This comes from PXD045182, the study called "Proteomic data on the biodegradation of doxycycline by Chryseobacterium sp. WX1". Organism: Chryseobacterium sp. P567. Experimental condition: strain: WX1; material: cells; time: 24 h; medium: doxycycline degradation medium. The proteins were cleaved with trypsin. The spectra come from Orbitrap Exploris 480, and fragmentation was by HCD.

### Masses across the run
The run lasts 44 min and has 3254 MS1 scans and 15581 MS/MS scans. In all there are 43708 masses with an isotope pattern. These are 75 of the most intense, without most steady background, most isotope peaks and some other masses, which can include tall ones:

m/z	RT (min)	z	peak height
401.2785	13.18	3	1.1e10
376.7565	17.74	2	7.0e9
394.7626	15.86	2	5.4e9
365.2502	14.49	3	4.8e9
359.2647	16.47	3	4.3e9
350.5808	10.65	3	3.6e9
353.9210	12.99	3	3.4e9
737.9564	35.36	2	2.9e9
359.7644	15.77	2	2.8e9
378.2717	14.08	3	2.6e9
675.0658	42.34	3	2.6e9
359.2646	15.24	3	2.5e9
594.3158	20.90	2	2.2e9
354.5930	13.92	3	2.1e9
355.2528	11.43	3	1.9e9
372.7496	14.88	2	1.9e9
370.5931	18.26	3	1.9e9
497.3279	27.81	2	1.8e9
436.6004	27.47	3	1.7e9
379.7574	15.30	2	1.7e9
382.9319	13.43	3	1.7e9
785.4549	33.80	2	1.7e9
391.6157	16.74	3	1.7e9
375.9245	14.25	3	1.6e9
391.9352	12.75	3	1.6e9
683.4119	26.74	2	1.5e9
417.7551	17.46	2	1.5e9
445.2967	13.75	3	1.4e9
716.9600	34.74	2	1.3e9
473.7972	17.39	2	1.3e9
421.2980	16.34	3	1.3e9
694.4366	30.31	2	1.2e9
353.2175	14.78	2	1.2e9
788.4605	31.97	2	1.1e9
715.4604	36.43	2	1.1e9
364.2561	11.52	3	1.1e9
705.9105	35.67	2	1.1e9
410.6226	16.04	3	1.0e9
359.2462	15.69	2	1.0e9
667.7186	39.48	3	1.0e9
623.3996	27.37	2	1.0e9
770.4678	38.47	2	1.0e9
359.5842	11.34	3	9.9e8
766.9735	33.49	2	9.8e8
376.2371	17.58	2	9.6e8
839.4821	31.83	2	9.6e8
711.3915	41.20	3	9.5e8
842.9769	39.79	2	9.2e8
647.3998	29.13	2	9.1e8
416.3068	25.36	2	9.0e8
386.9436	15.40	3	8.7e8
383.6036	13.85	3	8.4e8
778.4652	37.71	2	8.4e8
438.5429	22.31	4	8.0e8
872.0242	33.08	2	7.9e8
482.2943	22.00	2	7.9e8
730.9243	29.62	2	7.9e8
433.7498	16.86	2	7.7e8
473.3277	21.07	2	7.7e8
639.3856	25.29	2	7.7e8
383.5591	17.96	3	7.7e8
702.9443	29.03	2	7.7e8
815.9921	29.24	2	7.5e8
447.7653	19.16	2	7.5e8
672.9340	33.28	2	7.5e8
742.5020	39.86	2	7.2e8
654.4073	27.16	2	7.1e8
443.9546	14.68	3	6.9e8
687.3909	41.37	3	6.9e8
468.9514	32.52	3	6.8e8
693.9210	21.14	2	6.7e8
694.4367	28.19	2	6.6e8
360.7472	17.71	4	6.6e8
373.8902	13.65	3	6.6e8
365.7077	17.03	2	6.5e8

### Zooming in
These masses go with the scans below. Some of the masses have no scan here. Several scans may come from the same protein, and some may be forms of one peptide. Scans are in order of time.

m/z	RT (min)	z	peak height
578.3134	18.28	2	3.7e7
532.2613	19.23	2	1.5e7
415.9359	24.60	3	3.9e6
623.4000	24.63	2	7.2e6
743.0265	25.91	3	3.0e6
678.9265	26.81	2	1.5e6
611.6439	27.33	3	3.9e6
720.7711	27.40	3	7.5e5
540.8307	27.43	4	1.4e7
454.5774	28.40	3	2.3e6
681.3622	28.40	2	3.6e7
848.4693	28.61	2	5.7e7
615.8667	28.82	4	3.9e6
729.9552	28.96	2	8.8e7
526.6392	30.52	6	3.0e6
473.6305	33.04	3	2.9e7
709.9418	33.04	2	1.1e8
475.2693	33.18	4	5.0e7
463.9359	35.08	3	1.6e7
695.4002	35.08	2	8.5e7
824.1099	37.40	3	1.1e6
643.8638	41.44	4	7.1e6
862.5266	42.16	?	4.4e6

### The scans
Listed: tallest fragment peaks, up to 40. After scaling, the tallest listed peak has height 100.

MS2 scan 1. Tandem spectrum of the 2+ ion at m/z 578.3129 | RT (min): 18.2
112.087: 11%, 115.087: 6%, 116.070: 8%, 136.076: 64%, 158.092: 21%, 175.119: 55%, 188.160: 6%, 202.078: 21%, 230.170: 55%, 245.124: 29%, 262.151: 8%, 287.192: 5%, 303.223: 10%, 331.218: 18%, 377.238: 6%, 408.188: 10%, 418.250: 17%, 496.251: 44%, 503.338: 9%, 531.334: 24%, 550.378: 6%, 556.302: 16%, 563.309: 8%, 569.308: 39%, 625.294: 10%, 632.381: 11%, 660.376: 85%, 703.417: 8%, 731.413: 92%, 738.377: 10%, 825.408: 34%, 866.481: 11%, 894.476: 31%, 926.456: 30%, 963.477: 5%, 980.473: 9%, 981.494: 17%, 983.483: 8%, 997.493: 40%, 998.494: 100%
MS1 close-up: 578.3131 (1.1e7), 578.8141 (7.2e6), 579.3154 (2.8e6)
Ranking:
  [+229.1629]-TSLEAYSR (99%)
Identified fragments: 112.09 immonium R-NH3, 136.08 immonium Y, 158.09 y1-NH3, 175.12 y1, 230.17 cleaved tag, 245.12 y2-NH3, 262.15 y2, 303.22 a1, 331.22 b1, 408.19 y3-NH3, 418.25 b2, 496.25 y4, 503.34 a3, 531.33 b3, 569.31 p-H2O^2+, 625.29 y5, 632.38 a4, 660.38 b4, 703.42 a5, 731.41 b5, 738.38 y6, 825.41 y7, 866.48 a6, 894.48 b6

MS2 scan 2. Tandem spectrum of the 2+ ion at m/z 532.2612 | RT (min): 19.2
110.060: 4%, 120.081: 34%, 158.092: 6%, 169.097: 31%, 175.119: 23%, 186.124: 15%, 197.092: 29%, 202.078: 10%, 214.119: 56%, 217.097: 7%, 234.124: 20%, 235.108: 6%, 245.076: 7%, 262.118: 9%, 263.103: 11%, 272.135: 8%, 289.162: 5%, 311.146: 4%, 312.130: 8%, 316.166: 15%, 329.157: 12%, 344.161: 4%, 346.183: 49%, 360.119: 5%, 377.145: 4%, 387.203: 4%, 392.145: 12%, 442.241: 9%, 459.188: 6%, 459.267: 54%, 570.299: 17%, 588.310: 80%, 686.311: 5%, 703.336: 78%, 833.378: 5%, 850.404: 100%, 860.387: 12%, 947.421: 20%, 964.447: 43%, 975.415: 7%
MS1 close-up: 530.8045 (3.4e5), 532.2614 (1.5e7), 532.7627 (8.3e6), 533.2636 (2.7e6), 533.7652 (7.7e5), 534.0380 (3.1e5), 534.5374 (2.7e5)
Ranking:
  VNFDEIGNR (99%)
Identified fragments: 120.08 immonium F, 158.09 y1-NH3, 175.12 y1, 186.12 a2, 197.09 b2-NH3, 214.12 b2, 234.12 internal-NF-CO, 235.11 internal-FD-CO, 245.08 internal-DE, 262.12 internal-NF, 263.10 internal-FD, 272.14 y2-NH3, 289.16 y2, 329.16 y3-NH3, 344.16 b3-NH3, 346.18 y3, 377.15 internal-NFD, 392.15 internal-FDE, 442.24 y4-NH3, 459.19 b4-NH3, 459.27 y4, 570.30 y5-H2O, 588.31 y5, 686.31 y6-NH3, 703.34 y6, 833.38 y7-NH3, 850.40 y7, 947.42 y8-NH3, 964.45 y8

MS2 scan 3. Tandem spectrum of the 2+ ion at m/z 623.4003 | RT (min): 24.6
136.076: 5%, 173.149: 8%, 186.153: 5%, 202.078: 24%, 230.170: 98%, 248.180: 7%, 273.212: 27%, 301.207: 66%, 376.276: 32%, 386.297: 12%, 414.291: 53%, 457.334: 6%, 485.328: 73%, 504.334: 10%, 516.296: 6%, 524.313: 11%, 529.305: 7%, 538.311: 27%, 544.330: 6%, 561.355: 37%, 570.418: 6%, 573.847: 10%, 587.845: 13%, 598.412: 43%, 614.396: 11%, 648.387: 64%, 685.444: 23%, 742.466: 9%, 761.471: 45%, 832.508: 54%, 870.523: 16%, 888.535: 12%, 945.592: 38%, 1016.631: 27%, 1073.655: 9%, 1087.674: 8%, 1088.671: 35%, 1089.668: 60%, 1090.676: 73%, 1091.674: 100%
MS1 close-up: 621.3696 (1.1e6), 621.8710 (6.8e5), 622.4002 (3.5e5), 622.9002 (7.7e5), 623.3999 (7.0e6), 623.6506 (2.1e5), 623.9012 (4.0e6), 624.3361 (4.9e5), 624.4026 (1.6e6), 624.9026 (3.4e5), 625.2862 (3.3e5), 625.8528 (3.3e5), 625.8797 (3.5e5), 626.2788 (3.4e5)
Ranking:
  [+229.1629]-ALALSGQK[+229.1629] (99%)
Identified fragments: 230.17 cleaved tag, 273.21 a1, 301.21 b1, 376.28 y1, 386.30 a2, 414.29 b2, 457.33 a3, 485.33 b3, 504.33 y2, 544.33 y3-NH3, 561.36 y3, 570.42 a4, 598.41 b4, 614.40 p-H2O^2+, 648.39 y4, 685.44 b5, 742.47 b6, 761.47 y5, 832.51 y6, 870.52 b7, 945.59 y7

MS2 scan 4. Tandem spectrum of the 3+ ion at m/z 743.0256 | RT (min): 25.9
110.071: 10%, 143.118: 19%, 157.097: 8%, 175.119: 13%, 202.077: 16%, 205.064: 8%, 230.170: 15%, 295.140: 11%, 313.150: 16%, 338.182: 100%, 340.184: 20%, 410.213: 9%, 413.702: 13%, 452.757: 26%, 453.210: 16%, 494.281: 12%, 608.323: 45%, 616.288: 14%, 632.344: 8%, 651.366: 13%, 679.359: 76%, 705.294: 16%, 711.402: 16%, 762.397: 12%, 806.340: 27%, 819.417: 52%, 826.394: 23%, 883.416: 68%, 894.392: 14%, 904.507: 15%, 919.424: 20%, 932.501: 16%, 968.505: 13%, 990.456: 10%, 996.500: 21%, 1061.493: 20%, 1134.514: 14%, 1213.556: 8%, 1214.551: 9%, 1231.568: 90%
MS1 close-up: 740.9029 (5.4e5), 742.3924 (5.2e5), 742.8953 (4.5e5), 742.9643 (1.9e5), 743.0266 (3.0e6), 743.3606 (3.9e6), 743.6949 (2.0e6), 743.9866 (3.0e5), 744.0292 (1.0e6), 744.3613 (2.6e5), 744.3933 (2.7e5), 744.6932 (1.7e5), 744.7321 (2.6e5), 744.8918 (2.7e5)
Ranking:
  [+229.1629]-TYNAM[+15.9949]GIPSQLTHDDYR (99%)
Identified fragments: 110.07 immonium H, 175.12 y1, 205.06 internal-M[+15.9949]G, 230.17 cleaved tag, 295.14 internal-PSQ-H2O, 313.15 internal-PSQ, 338.18 y2, 453.21 y3, 494.28 b2, 608.32 b3, 616.29 y10^2+, 651.37 a4, 679.36 b4, 705.29 y5, 762.40 b5-CH4SO, 806.34 y6, 819.42 b6-CH4SO, 826.39 b5, 883.42 b6, 919.42 y7, 932.50 b7-CH4SO, 968.51 a7, 996.50 b7, 1134.51 y9, 1213.56 y10-H2O, 1214.55 y10-NH3, 1231.57 y10

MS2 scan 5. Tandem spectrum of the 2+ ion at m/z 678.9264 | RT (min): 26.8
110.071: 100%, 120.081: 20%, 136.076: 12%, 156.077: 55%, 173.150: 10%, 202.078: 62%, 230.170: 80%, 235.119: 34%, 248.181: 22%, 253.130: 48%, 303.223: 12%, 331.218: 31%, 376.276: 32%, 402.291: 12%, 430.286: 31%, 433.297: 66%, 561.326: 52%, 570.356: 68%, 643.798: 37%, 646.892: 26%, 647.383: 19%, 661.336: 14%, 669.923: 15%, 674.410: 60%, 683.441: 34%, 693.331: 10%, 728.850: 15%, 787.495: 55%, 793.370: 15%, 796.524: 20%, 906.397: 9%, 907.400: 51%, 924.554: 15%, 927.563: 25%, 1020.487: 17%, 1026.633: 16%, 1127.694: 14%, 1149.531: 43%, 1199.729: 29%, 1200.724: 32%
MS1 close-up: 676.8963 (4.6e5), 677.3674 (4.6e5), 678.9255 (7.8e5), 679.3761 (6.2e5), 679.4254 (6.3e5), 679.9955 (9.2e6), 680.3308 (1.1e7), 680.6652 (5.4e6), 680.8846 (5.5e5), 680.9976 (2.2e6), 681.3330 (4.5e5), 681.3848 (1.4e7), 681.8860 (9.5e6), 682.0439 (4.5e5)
Ranking:
  [+229.1629]-TVMLLHGK[+229.1629] (99%)
Identified fragments: 110.07 immonium H, 230.17 cleaved tag, 303.22 a1, 331.22 b1, 376.28 y1, 402.29 a2, 430.29 b2, 433.30 y2, 561.33 b3, 570.36 y3, 669.92 p-H2O^2+, 674.41 b4, 683.44 y4, 787.50 b5, 796.52 y5, 924.55 b6, 927.56 y6, 1026.63 y7

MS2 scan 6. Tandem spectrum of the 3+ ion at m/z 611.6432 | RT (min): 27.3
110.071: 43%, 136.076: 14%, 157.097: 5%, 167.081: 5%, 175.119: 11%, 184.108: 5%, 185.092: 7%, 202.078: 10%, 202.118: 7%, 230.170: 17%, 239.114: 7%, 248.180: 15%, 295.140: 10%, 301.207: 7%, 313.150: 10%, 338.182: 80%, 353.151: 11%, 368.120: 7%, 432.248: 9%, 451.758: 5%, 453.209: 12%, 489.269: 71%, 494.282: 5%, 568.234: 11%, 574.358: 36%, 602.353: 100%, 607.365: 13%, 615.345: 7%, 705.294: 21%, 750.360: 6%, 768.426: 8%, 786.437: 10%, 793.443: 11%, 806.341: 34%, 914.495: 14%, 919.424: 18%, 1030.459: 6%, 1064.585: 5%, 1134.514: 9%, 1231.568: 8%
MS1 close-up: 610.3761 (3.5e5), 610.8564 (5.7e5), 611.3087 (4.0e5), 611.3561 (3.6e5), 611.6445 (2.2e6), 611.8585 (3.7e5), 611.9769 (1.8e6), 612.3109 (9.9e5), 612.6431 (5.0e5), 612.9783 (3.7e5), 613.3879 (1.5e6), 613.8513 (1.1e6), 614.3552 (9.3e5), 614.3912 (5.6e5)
Compared with scan 4, the neutral mass is about 394.15 Da lighter. Shared peaks include that scan's y1, y2, y3, y5, y6, y7, y9 and y10. Shifted by that mass: that scan's b5 to 432.25 (b2 here), b6 to 489.27 (b3 here), b7 to 602.35 (b4 here).
Ranking:
  [+229.1629]-AMGIPSQLTHDDYR (99%)
Identified fragments: 110.07 immonium H, 136.08 immonium Y, 157.10 internal-PS-CO, 167.08 internal-PS-H2O, 175.12 y1, 185.09 internal-PS, 230.17 cleaved tag, 239.11 internal-TH, 295.14 internal-PSQ-H2O, 301.21 b1, 313.15 internal-PSQ, 338.18 y2, 353.15 y5^2+, 368.12 internal-HDD, 432.25 b2, 453.21 y3, 489.27 b3, 568.23 y4, 574.36 a4, 602.35 b4, 705.29 y5, 768.43 b6-H2O, 786.44 b6, 806.34 y6, 914.50 b7, 919.42 y7, 1030.46 y8-NH3, 1134.51 y9, 1231.57 y10

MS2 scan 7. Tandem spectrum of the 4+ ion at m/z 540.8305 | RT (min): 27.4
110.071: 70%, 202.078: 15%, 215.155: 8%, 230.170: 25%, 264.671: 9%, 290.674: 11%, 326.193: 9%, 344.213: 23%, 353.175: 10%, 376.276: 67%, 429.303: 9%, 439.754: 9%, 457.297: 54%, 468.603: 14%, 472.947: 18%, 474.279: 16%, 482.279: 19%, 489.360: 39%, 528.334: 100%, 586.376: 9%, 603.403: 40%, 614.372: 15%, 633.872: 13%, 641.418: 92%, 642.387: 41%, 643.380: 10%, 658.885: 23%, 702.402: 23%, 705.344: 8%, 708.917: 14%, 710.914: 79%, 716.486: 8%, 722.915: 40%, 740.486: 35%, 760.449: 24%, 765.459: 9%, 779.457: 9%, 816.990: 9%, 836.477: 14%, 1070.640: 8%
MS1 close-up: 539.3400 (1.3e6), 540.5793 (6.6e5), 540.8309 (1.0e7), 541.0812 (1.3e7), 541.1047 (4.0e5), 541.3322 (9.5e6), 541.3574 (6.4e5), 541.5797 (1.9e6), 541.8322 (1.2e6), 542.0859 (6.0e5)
Ranking:
  [+229.1629]-NIALVHGRPEQLNLK[+229.1629] (99%)
Identified fragments: 110.07 immonium H, 230.17 cleaved tag, 344.21 b1, 376.28 y1, 429.30 a2, 457.30 b2, 474.28 y10^3+, 482.28 b11^3+, 489.36 y2, 528.33 b3, 586.38 y3-NH3, 603.40 y3, 633.87 y9-NH3^2+, 641.42 b4, 642.39 y9^2+, 658.89 b10^2+, 702.40 y10-NH3^2+, 710.91 y10^2+, 716.49 y4, 722.92 b11^2+, 740.49 b5, 760.45 y11^2+, 779.46 b12^2+, 816.99 y12^2+, 836.48 b13^2+, 1070.64 y7

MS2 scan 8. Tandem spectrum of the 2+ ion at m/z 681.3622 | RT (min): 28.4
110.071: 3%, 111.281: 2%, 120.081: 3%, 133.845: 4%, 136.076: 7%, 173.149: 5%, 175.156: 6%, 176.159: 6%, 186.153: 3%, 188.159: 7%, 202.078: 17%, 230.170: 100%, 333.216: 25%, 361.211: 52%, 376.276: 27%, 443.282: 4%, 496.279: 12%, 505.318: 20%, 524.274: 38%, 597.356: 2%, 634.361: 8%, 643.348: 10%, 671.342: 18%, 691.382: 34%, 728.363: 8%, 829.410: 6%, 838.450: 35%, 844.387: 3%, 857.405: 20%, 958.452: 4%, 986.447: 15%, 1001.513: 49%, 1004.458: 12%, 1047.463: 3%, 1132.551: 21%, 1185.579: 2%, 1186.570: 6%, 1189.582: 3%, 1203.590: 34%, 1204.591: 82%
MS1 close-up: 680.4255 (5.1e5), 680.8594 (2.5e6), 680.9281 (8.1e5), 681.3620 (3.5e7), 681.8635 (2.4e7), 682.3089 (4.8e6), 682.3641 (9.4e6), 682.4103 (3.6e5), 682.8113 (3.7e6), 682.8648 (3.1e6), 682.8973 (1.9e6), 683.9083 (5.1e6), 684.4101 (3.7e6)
Ranking:
  [+229.1629]-MYFGEEK[+229.1629] (99%)
Identified fragments: 120.08 immonium F, 136.08 immonium Y, 230.17 cleaved tag, 333.22 a1, 361.21 b1, 376.28 y1, 496.28 a2, 505.32 y2, 524.27 b2, 634.36 y3, 643.35 a3, 671.34 b3, 691.38 y4, 728.36 b4, 829.41 a5, 838.45 y5, 857.41 b5, 958.45 a6, 986.45 b6, 1001.51 y6

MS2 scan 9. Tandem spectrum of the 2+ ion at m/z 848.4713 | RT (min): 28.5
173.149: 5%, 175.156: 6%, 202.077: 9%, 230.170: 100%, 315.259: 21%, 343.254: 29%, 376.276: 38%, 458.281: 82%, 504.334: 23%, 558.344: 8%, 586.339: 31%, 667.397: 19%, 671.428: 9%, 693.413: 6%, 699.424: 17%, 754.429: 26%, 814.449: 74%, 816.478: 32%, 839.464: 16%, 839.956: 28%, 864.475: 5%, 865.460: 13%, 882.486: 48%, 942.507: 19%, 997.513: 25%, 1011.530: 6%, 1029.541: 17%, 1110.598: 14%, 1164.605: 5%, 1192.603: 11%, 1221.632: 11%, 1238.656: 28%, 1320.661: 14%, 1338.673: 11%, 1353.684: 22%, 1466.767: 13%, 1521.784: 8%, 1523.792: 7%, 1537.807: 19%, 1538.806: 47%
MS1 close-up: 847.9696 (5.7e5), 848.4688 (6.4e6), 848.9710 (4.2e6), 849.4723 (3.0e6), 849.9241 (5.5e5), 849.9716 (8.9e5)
Ranking:
  [+229.1629]-LDQLDQSYQK[+229.1629] (99%)
Identified fragments: 230.17 cleaved tag, 315.26 a1, 343.25 b1, 376.28 y1, 458.28 b2, 504.33 y2, 558.34 a3, 586.34 b3, 667.40 y3, 671.43 a4, 699.42 b4, 754.43 y4, 814.45 b5, 839.46 p-H2O^2+, 839.96 p-NH3^2+, 864.48 y5-H2O, 865.46 y5-NH3, 882.49 y5, 942.51 b6, 997.51 y6, 1011.53 b7-H2O, 1029.54 b7, 1110.60 y7, 1164.61 a8, 1192.60 b8, 1221.63 y8-NH3, 1238.66 y8, 1320.66 b9, 1353.68 y9

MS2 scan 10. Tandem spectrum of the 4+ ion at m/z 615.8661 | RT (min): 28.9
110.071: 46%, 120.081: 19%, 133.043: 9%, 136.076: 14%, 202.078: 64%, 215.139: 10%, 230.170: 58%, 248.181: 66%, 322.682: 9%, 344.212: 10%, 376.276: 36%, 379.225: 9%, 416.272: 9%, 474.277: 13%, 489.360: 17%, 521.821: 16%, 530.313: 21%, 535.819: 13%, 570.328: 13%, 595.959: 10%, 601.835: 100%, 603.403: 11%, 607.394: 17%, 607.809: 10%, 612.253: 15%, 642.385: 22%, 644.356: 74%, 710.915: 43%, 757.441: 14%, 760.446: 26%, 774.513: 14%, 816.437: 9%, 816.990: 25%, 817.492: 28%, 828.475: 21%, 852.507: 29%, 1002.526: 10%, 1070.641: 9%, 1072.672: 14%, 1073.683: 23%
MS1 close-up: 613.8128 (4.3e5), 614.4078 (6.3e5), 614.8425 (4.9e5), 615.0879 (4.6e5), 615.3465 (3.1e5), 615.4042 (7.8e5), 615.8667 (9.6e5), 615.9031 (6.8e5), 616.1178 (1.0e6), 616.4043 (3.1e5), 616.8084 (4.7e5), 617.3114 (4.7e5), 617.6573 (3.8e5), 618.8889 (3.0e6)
Compared with scan 7, the neutral mass is about 300.14 Da heavier. Recurring here: scan 7's y2, y3, y7, y9^2+, y10^2+, y10^3+, y11^2+ and y12^2+. Moved by the same mass: scan 7's b1 to 644.36 (b4 here), b2 to 757.44 (b5 here), b3 to 828.48 (b6 here).
Ranking:
  [+229.1629]-SVNNIALVHGRPEQLNLK[+229.1629] (99%)
Identified fragments: 110.07 immonium H, 230.17 cleaved tag, 376.28 y1, 416.27 b2, 474.28 y10^3+, 489.36 y2, 530.31 b3, 535.82 y7^2+, 603.40 y3, 642.39 y9^2+, 644.36 b4, 710.92 y10^2+, 757.44 b5, 760.45 y11^2+, 816.99 y12^2+, 817.49 y12^2+ iso1, 828.48 b6, 852.51 y13^2+, 1070.64 y7

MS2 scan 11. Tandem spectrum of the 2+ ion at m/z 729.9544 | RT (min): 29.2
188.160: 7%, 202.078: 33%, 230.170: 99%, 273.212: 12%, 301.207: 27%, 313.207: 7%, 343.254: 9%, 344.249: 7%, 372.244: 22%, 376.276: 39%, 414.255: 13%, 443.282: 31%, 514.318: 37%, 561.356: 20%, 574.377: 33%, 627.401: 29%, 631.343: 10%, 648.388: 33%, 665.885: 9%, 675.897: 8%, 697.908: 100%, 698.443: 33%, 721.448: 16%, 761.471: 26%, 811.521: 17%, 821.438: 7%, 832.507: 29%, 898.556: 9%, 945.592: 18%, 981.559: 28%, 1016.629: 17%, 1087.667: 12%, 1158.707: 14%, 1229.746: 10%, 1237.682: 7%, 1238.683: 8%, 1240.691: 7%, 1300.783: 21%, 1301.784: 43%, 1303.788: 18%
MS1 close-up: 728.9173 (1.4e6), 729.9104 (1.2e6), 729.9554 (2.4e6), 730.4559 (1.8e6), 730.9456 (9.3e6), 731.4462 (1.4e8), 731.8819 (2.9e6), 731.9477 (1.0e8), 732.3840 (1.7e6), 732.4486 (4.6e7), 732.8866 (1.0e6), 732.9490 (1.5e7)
Relative to scan 3, the neutral mass is about 213.11 Da heavier. The peaks in common include that scan's b1, y1, y3, y4, y5, y6 and y7. Shifted by that mass: that scan's b2 to 627.40 (b5 here), b3 to 698.44 (b6 here), b4 to 811.52 (b7 here), b5 to 898.56 (b8 here).
Ranking:
  [+229.1629]-AAAALALSGQK[+229.1629] (99%)
Identified fragments: 230.17 cleaved tag, 273.21 a1, 301.21 b1, 344.25 a2, 372.24 b2, 376.28 y1, 443.28 b3, 514.32 b4, 561.36 y3, 627.40 b5, 648.39 y4, 698.44 b6, 721.45 p-NH3^2+, 761.47 y5, 811.52 b7, 832.51 y6, 898.56 b8, 945.59 y7, 1016.63 y8, 1087.67 y9, 1158.71 y10

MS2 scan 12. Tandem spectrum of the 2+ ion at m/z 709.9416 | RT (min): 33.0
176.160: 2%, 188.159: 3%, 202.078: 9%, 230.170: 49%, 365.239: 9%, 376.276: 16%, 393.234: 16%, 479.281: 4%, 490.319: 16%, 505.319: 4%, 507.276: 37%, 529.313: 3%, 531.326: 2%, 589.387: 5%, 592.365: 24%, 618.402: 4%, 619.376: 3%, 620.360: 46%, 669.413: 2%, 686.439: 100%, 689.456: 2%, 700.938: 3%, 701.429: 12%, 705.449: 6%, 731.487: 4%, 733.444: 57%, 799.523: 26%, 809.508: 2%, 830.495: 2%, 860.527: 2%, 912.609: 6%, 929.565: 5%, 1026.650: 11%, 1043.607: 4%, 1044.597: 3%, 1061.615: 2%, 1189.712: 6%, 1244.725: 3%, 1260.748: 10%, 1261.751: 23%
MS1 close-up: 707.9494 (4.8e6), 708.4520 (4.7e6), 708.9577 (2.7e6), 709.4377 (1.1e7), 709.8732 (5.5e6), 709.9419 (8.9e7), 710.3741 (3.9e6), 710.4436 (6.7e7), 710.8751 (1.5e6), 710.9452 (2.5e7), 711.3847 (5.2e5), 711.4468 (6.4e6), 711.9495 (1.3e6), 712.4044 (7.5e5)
Ranking:
  [+229.1629]-YNILPVNK[+229.1629] (99%)
Identified fragments: 230.17 cleaved tag, 365.24 a1, 376.28 y1, 393.23 b1, 479.28 a2, 490.32 y2, 505.32 y7-NH3^2+, 507.28 b2, 589.39 y3, 592.37 a3, 620.36 b3, 669.41 y4-NH3, 686.44 y4, 700.94 p-H2O^2+, 701.43 p-NH3^2+, 705.45 a4, 733.44 b4, 799.52 y5, 830.50 b5, 912.61 y6, 929.57 b6, 1026.65 y7, 1043.61 b7

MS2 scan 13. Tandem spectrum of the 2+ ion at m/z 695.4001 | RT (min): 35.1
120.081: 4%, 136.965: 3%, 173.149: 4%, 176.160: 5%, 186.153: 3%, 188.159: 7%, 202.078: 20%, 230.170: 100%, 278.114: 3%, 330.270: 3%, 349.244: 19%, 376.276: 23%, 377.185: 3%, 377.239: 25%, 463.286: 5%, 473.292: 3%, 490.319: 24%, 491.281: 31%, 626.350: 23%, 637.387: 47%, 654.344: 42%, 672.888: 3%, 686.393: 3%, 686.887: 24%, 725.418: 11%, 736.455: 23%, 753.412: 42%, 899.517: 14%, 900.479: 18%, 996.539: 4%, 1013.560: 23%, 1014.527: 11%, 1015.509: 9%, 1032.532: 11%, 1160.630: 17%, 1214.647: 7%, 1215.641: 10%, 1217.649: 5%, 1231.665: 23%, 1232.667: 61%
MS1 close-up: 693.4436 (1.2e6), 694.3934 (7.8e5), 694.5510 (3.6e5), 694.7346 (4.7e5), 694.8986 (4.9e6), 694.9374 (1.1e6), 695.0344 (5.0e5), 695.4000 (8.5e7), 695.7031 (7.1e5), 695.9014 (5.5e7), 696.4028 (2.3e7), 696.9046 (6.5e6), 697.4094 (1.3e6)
Ranking:
  [+229.1629]-FNYVFNK[+229.1629] (99%)
Identified fragments: 120.08 immonium F, 230.17 cleaved tag, 278.11 internal-NY, 349.24 a1, 376.28 y1, 377.24 b1, 463.29 a2, 473.29 y2-NH3, 490.32 y2, 491.28 b2, 626.35 a3, 637.39 y3, 654.34 b3, 686.39 p-H2O^2+, 686.89 p-NH3^2+, 725.42 a4, 736.46 y4, 753.41 b4, 899.52 y5, 900.48 b5, 996.54 y6-NH3, 1013.56 y6, 1014.53 b6

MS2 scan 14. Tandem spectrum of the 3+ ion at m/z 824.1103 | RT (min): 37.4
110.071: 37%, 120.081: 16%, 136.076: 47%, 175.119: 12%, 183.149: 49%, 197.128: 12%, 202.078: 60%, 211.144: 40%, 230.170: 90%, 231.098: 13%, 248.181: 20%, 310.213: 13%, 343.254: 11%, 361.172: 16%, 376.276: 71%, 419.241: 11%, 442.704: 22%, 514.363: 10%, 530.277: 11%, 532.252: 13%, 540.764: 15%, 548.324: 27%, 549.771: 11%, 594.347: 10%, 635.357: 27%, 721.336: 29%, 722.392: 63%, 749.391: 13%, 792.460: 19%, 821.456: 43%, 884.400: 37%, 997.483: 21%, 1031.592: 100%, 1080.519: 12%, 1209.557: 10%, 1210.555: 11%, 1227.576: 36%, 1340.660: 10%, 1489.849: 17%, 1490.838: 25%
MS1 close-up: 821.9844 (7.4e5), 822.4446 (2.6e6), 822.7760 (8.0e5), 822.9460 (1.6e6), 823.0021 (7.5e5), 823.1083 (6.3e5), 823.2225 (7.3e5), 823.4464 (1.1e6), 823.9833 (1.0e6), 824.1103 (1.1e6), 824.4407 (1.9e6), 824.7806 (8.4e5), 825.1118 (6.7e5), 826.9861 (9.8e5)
Ranking:
  HLQNNNYLTEIVPIVSSGDK[+229.1629] (99%)
Identified fragments: 110.07 immonium H, 136.08 immonium Y, 183.15 internal-PI-CO, 197.13 internal-VP, 211.14 internal-PI, 230.17 cleaved tag, 231.10 internal-TE, 310.21 internal-IVP, 361.17 b6^2+, 376.28 y1, 442.70 b7^2+, 540.76 b9-H2O^2+, 548.32 y3, 549.77 b9^2+, 635.36 y4, 721.34 b6, 722.39 y5, 821.46 y6, 884.40 b7, 997.48 b8, 1031.59 y8, 1080.52 b9-H2O, 1209.56 b10-H2O, 1210.56 b10-NH3, 1227.58 b10, 1340.66 b11

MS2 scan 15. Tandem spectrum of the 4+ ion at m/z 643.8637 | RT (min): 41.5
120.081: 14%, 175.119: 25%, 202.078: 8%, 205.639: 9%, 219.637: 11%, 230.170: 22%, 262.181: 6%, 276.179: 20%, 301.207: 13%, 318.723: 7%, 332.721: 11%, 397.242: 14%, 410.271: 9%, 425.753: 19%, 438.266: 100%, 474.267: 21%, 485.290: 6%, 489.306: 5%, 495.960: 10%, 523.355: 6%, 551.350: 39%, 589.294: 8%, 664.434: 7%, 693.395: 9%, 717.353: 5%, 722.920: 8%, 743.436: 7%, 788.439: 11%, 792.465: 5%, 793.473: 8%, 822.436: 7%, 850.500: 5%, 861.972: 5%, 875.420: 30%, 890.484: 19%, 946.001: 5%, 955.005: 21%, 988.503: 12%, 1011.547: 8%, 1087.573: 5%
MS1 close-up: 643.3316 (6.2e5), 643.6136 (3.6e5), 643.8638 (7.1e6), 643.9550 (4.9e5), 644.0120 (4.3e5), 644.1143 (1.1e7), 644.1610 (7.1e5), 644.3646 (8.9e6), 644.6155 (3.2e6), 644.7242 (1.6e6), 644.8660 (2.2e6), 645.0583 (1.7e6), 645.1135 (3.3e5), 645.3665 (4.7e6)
Ranking:
  [+229.1629]-AHILEGFMK[+229.1629]VIGTQDALDR (99%)
Identified fragments: 120.08 immonium F, 175.12 y1, 219.64 b2^2+, 230.17 cleaved tag, 276.18 b3^2+, 301.21 b1, 332.72 b4^2+, 397.24 b5^2+, 410.27 a2, 425.75 b6^2+, 438.27 b2, 474.27 y4, 489.31 internal-MK[+229.1629], 495.96 b9^3+, 523.36 a3, 551.35 b3, 589.29 y5, 664.43 b4, 693.40 internal-GFMK[+229.1629], 717.35 y6, 722.92 y11^2+, 743.44 b9^2+, 788.44 y12^2+, 793.47 b5, 850.50 b6, 861.97 y13^2+, 875.42 y8, 890.48 y14^2+, 946.00 y15-H2O^2+, 955.01 y15^2+, 988.50 y9, 1011.55 y16^2+, 1087.57 y10

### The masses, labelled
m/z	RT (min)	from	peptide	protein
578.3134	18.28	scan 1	[+229.1629]-TSLEAYSR	gyrA
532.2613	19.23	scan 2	VNFDEIGNR	gyrA
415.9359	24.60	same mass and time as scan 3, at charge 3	[+229.1629]-ALALSGQK[+229.1629]	DUF2723 domain-containing protein (A0A411DN68)
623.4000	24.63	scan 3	[+229.1629]-ALALSGQK[+229.1629]	DUF2723 domain-containing protein (A0A411DN68)
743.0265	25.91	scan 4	[+229.1629]-TYNAM[+15.9949]GIPSQLTHDDYR	DUF2723 domain-containing protein (A0A411DN68)
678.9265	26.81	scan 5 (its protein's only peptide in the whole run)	[+229.1629]-TVMLLHGK[+229.1629]	Alpha/beta hydrolase (A0A411DLP1) (rests on one peptide)
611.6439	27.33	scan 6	[+229.1629]-AMGIPSQLTHDDYR	DUF2723 domain-containing protein (A0A411DN68)
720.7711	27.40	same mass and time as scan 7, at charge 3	[+229.1629]-NIALVHGRPEQLNLK[+229.1629]	gyrA
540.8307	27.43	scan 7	[+229.1629]-NIALVHGRPEQLNLK[+229.1629]	gyrA
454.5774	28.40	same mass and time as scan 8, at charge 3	[+229.1629]-MYFGEEK[+229.1629]	DUF2723 domain-containing protein (A0A411DN68)
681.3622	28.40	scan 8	[+229.1629]-MYFGEEK[+229.1629]	DUF2723 domain-containing protein (A0A411DN68)
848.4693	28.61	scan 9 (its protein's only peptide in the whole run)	[+229.1629]-LDQLDQSYQK[+229.1629]	TerD family protein (A0A411DJW9) (rests on one peptide)
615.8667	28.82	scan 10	[+229.1629]-SVNNIALVHGRPEQLNLK[+229.1629]	gyrA
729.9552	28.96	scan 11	[+229.1629]-AAAALALSGQK[+229.1629]	DUF2723 domain-containing protein (A0A411DN68)
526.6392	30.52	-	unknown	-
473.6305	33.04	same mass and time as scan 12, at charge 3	[+229.1629]-YNILPVNK[+229.1629]	DUF2723 domain-containing protein (A0A411DN68)
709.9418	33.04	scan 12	[+229.1629]-YNILPVNK[+229.1629]	DUF2723 domain-containing protein (A0A411DN68)
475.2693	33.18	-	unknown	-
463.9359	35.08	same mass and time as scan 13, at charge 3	[+229.1629]-FNYVFNK[+229.1629]	DUF2723 domain-containing protein (A0A411DN68)
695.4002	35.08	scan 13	[+229.1629]-FNYVFNK[+229.1629]	DUF2723 domain-containing protein (A0A411DN68)
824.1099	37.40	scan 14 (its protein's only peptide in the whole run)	HLQNNNYLTEIVPIVSSGDK[+229.1629]	Hydroxymethylbilane synthase (A0A411DRJ4) (rests on one peptide)
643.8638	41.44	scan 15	[+229.1629]-AHILEGFMK[+229.1629]VIGTQDALDR	gyrA
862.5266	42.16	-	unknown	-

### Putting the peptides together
- Scans 1, 2, 7, 10 and 15: 5 peptides of DNA gyrase subunit A (gyrA, A0A411DIH4, Chryseobacterium indologenes). These scans cover residues 246-254, 329-346, 375-393 and 630-637 of its 864 residues.
- Scans 3, 4, 6, 8, 11, 12 and 13: 7 peptides of DUF2723 domain-containing protein (EU348_11280, A0A411DN68, Chryseobacterium indologenes). These scans cover residues 394-400, 732-748, 814-820, 824-831 and 975-985 of its 1161 residues.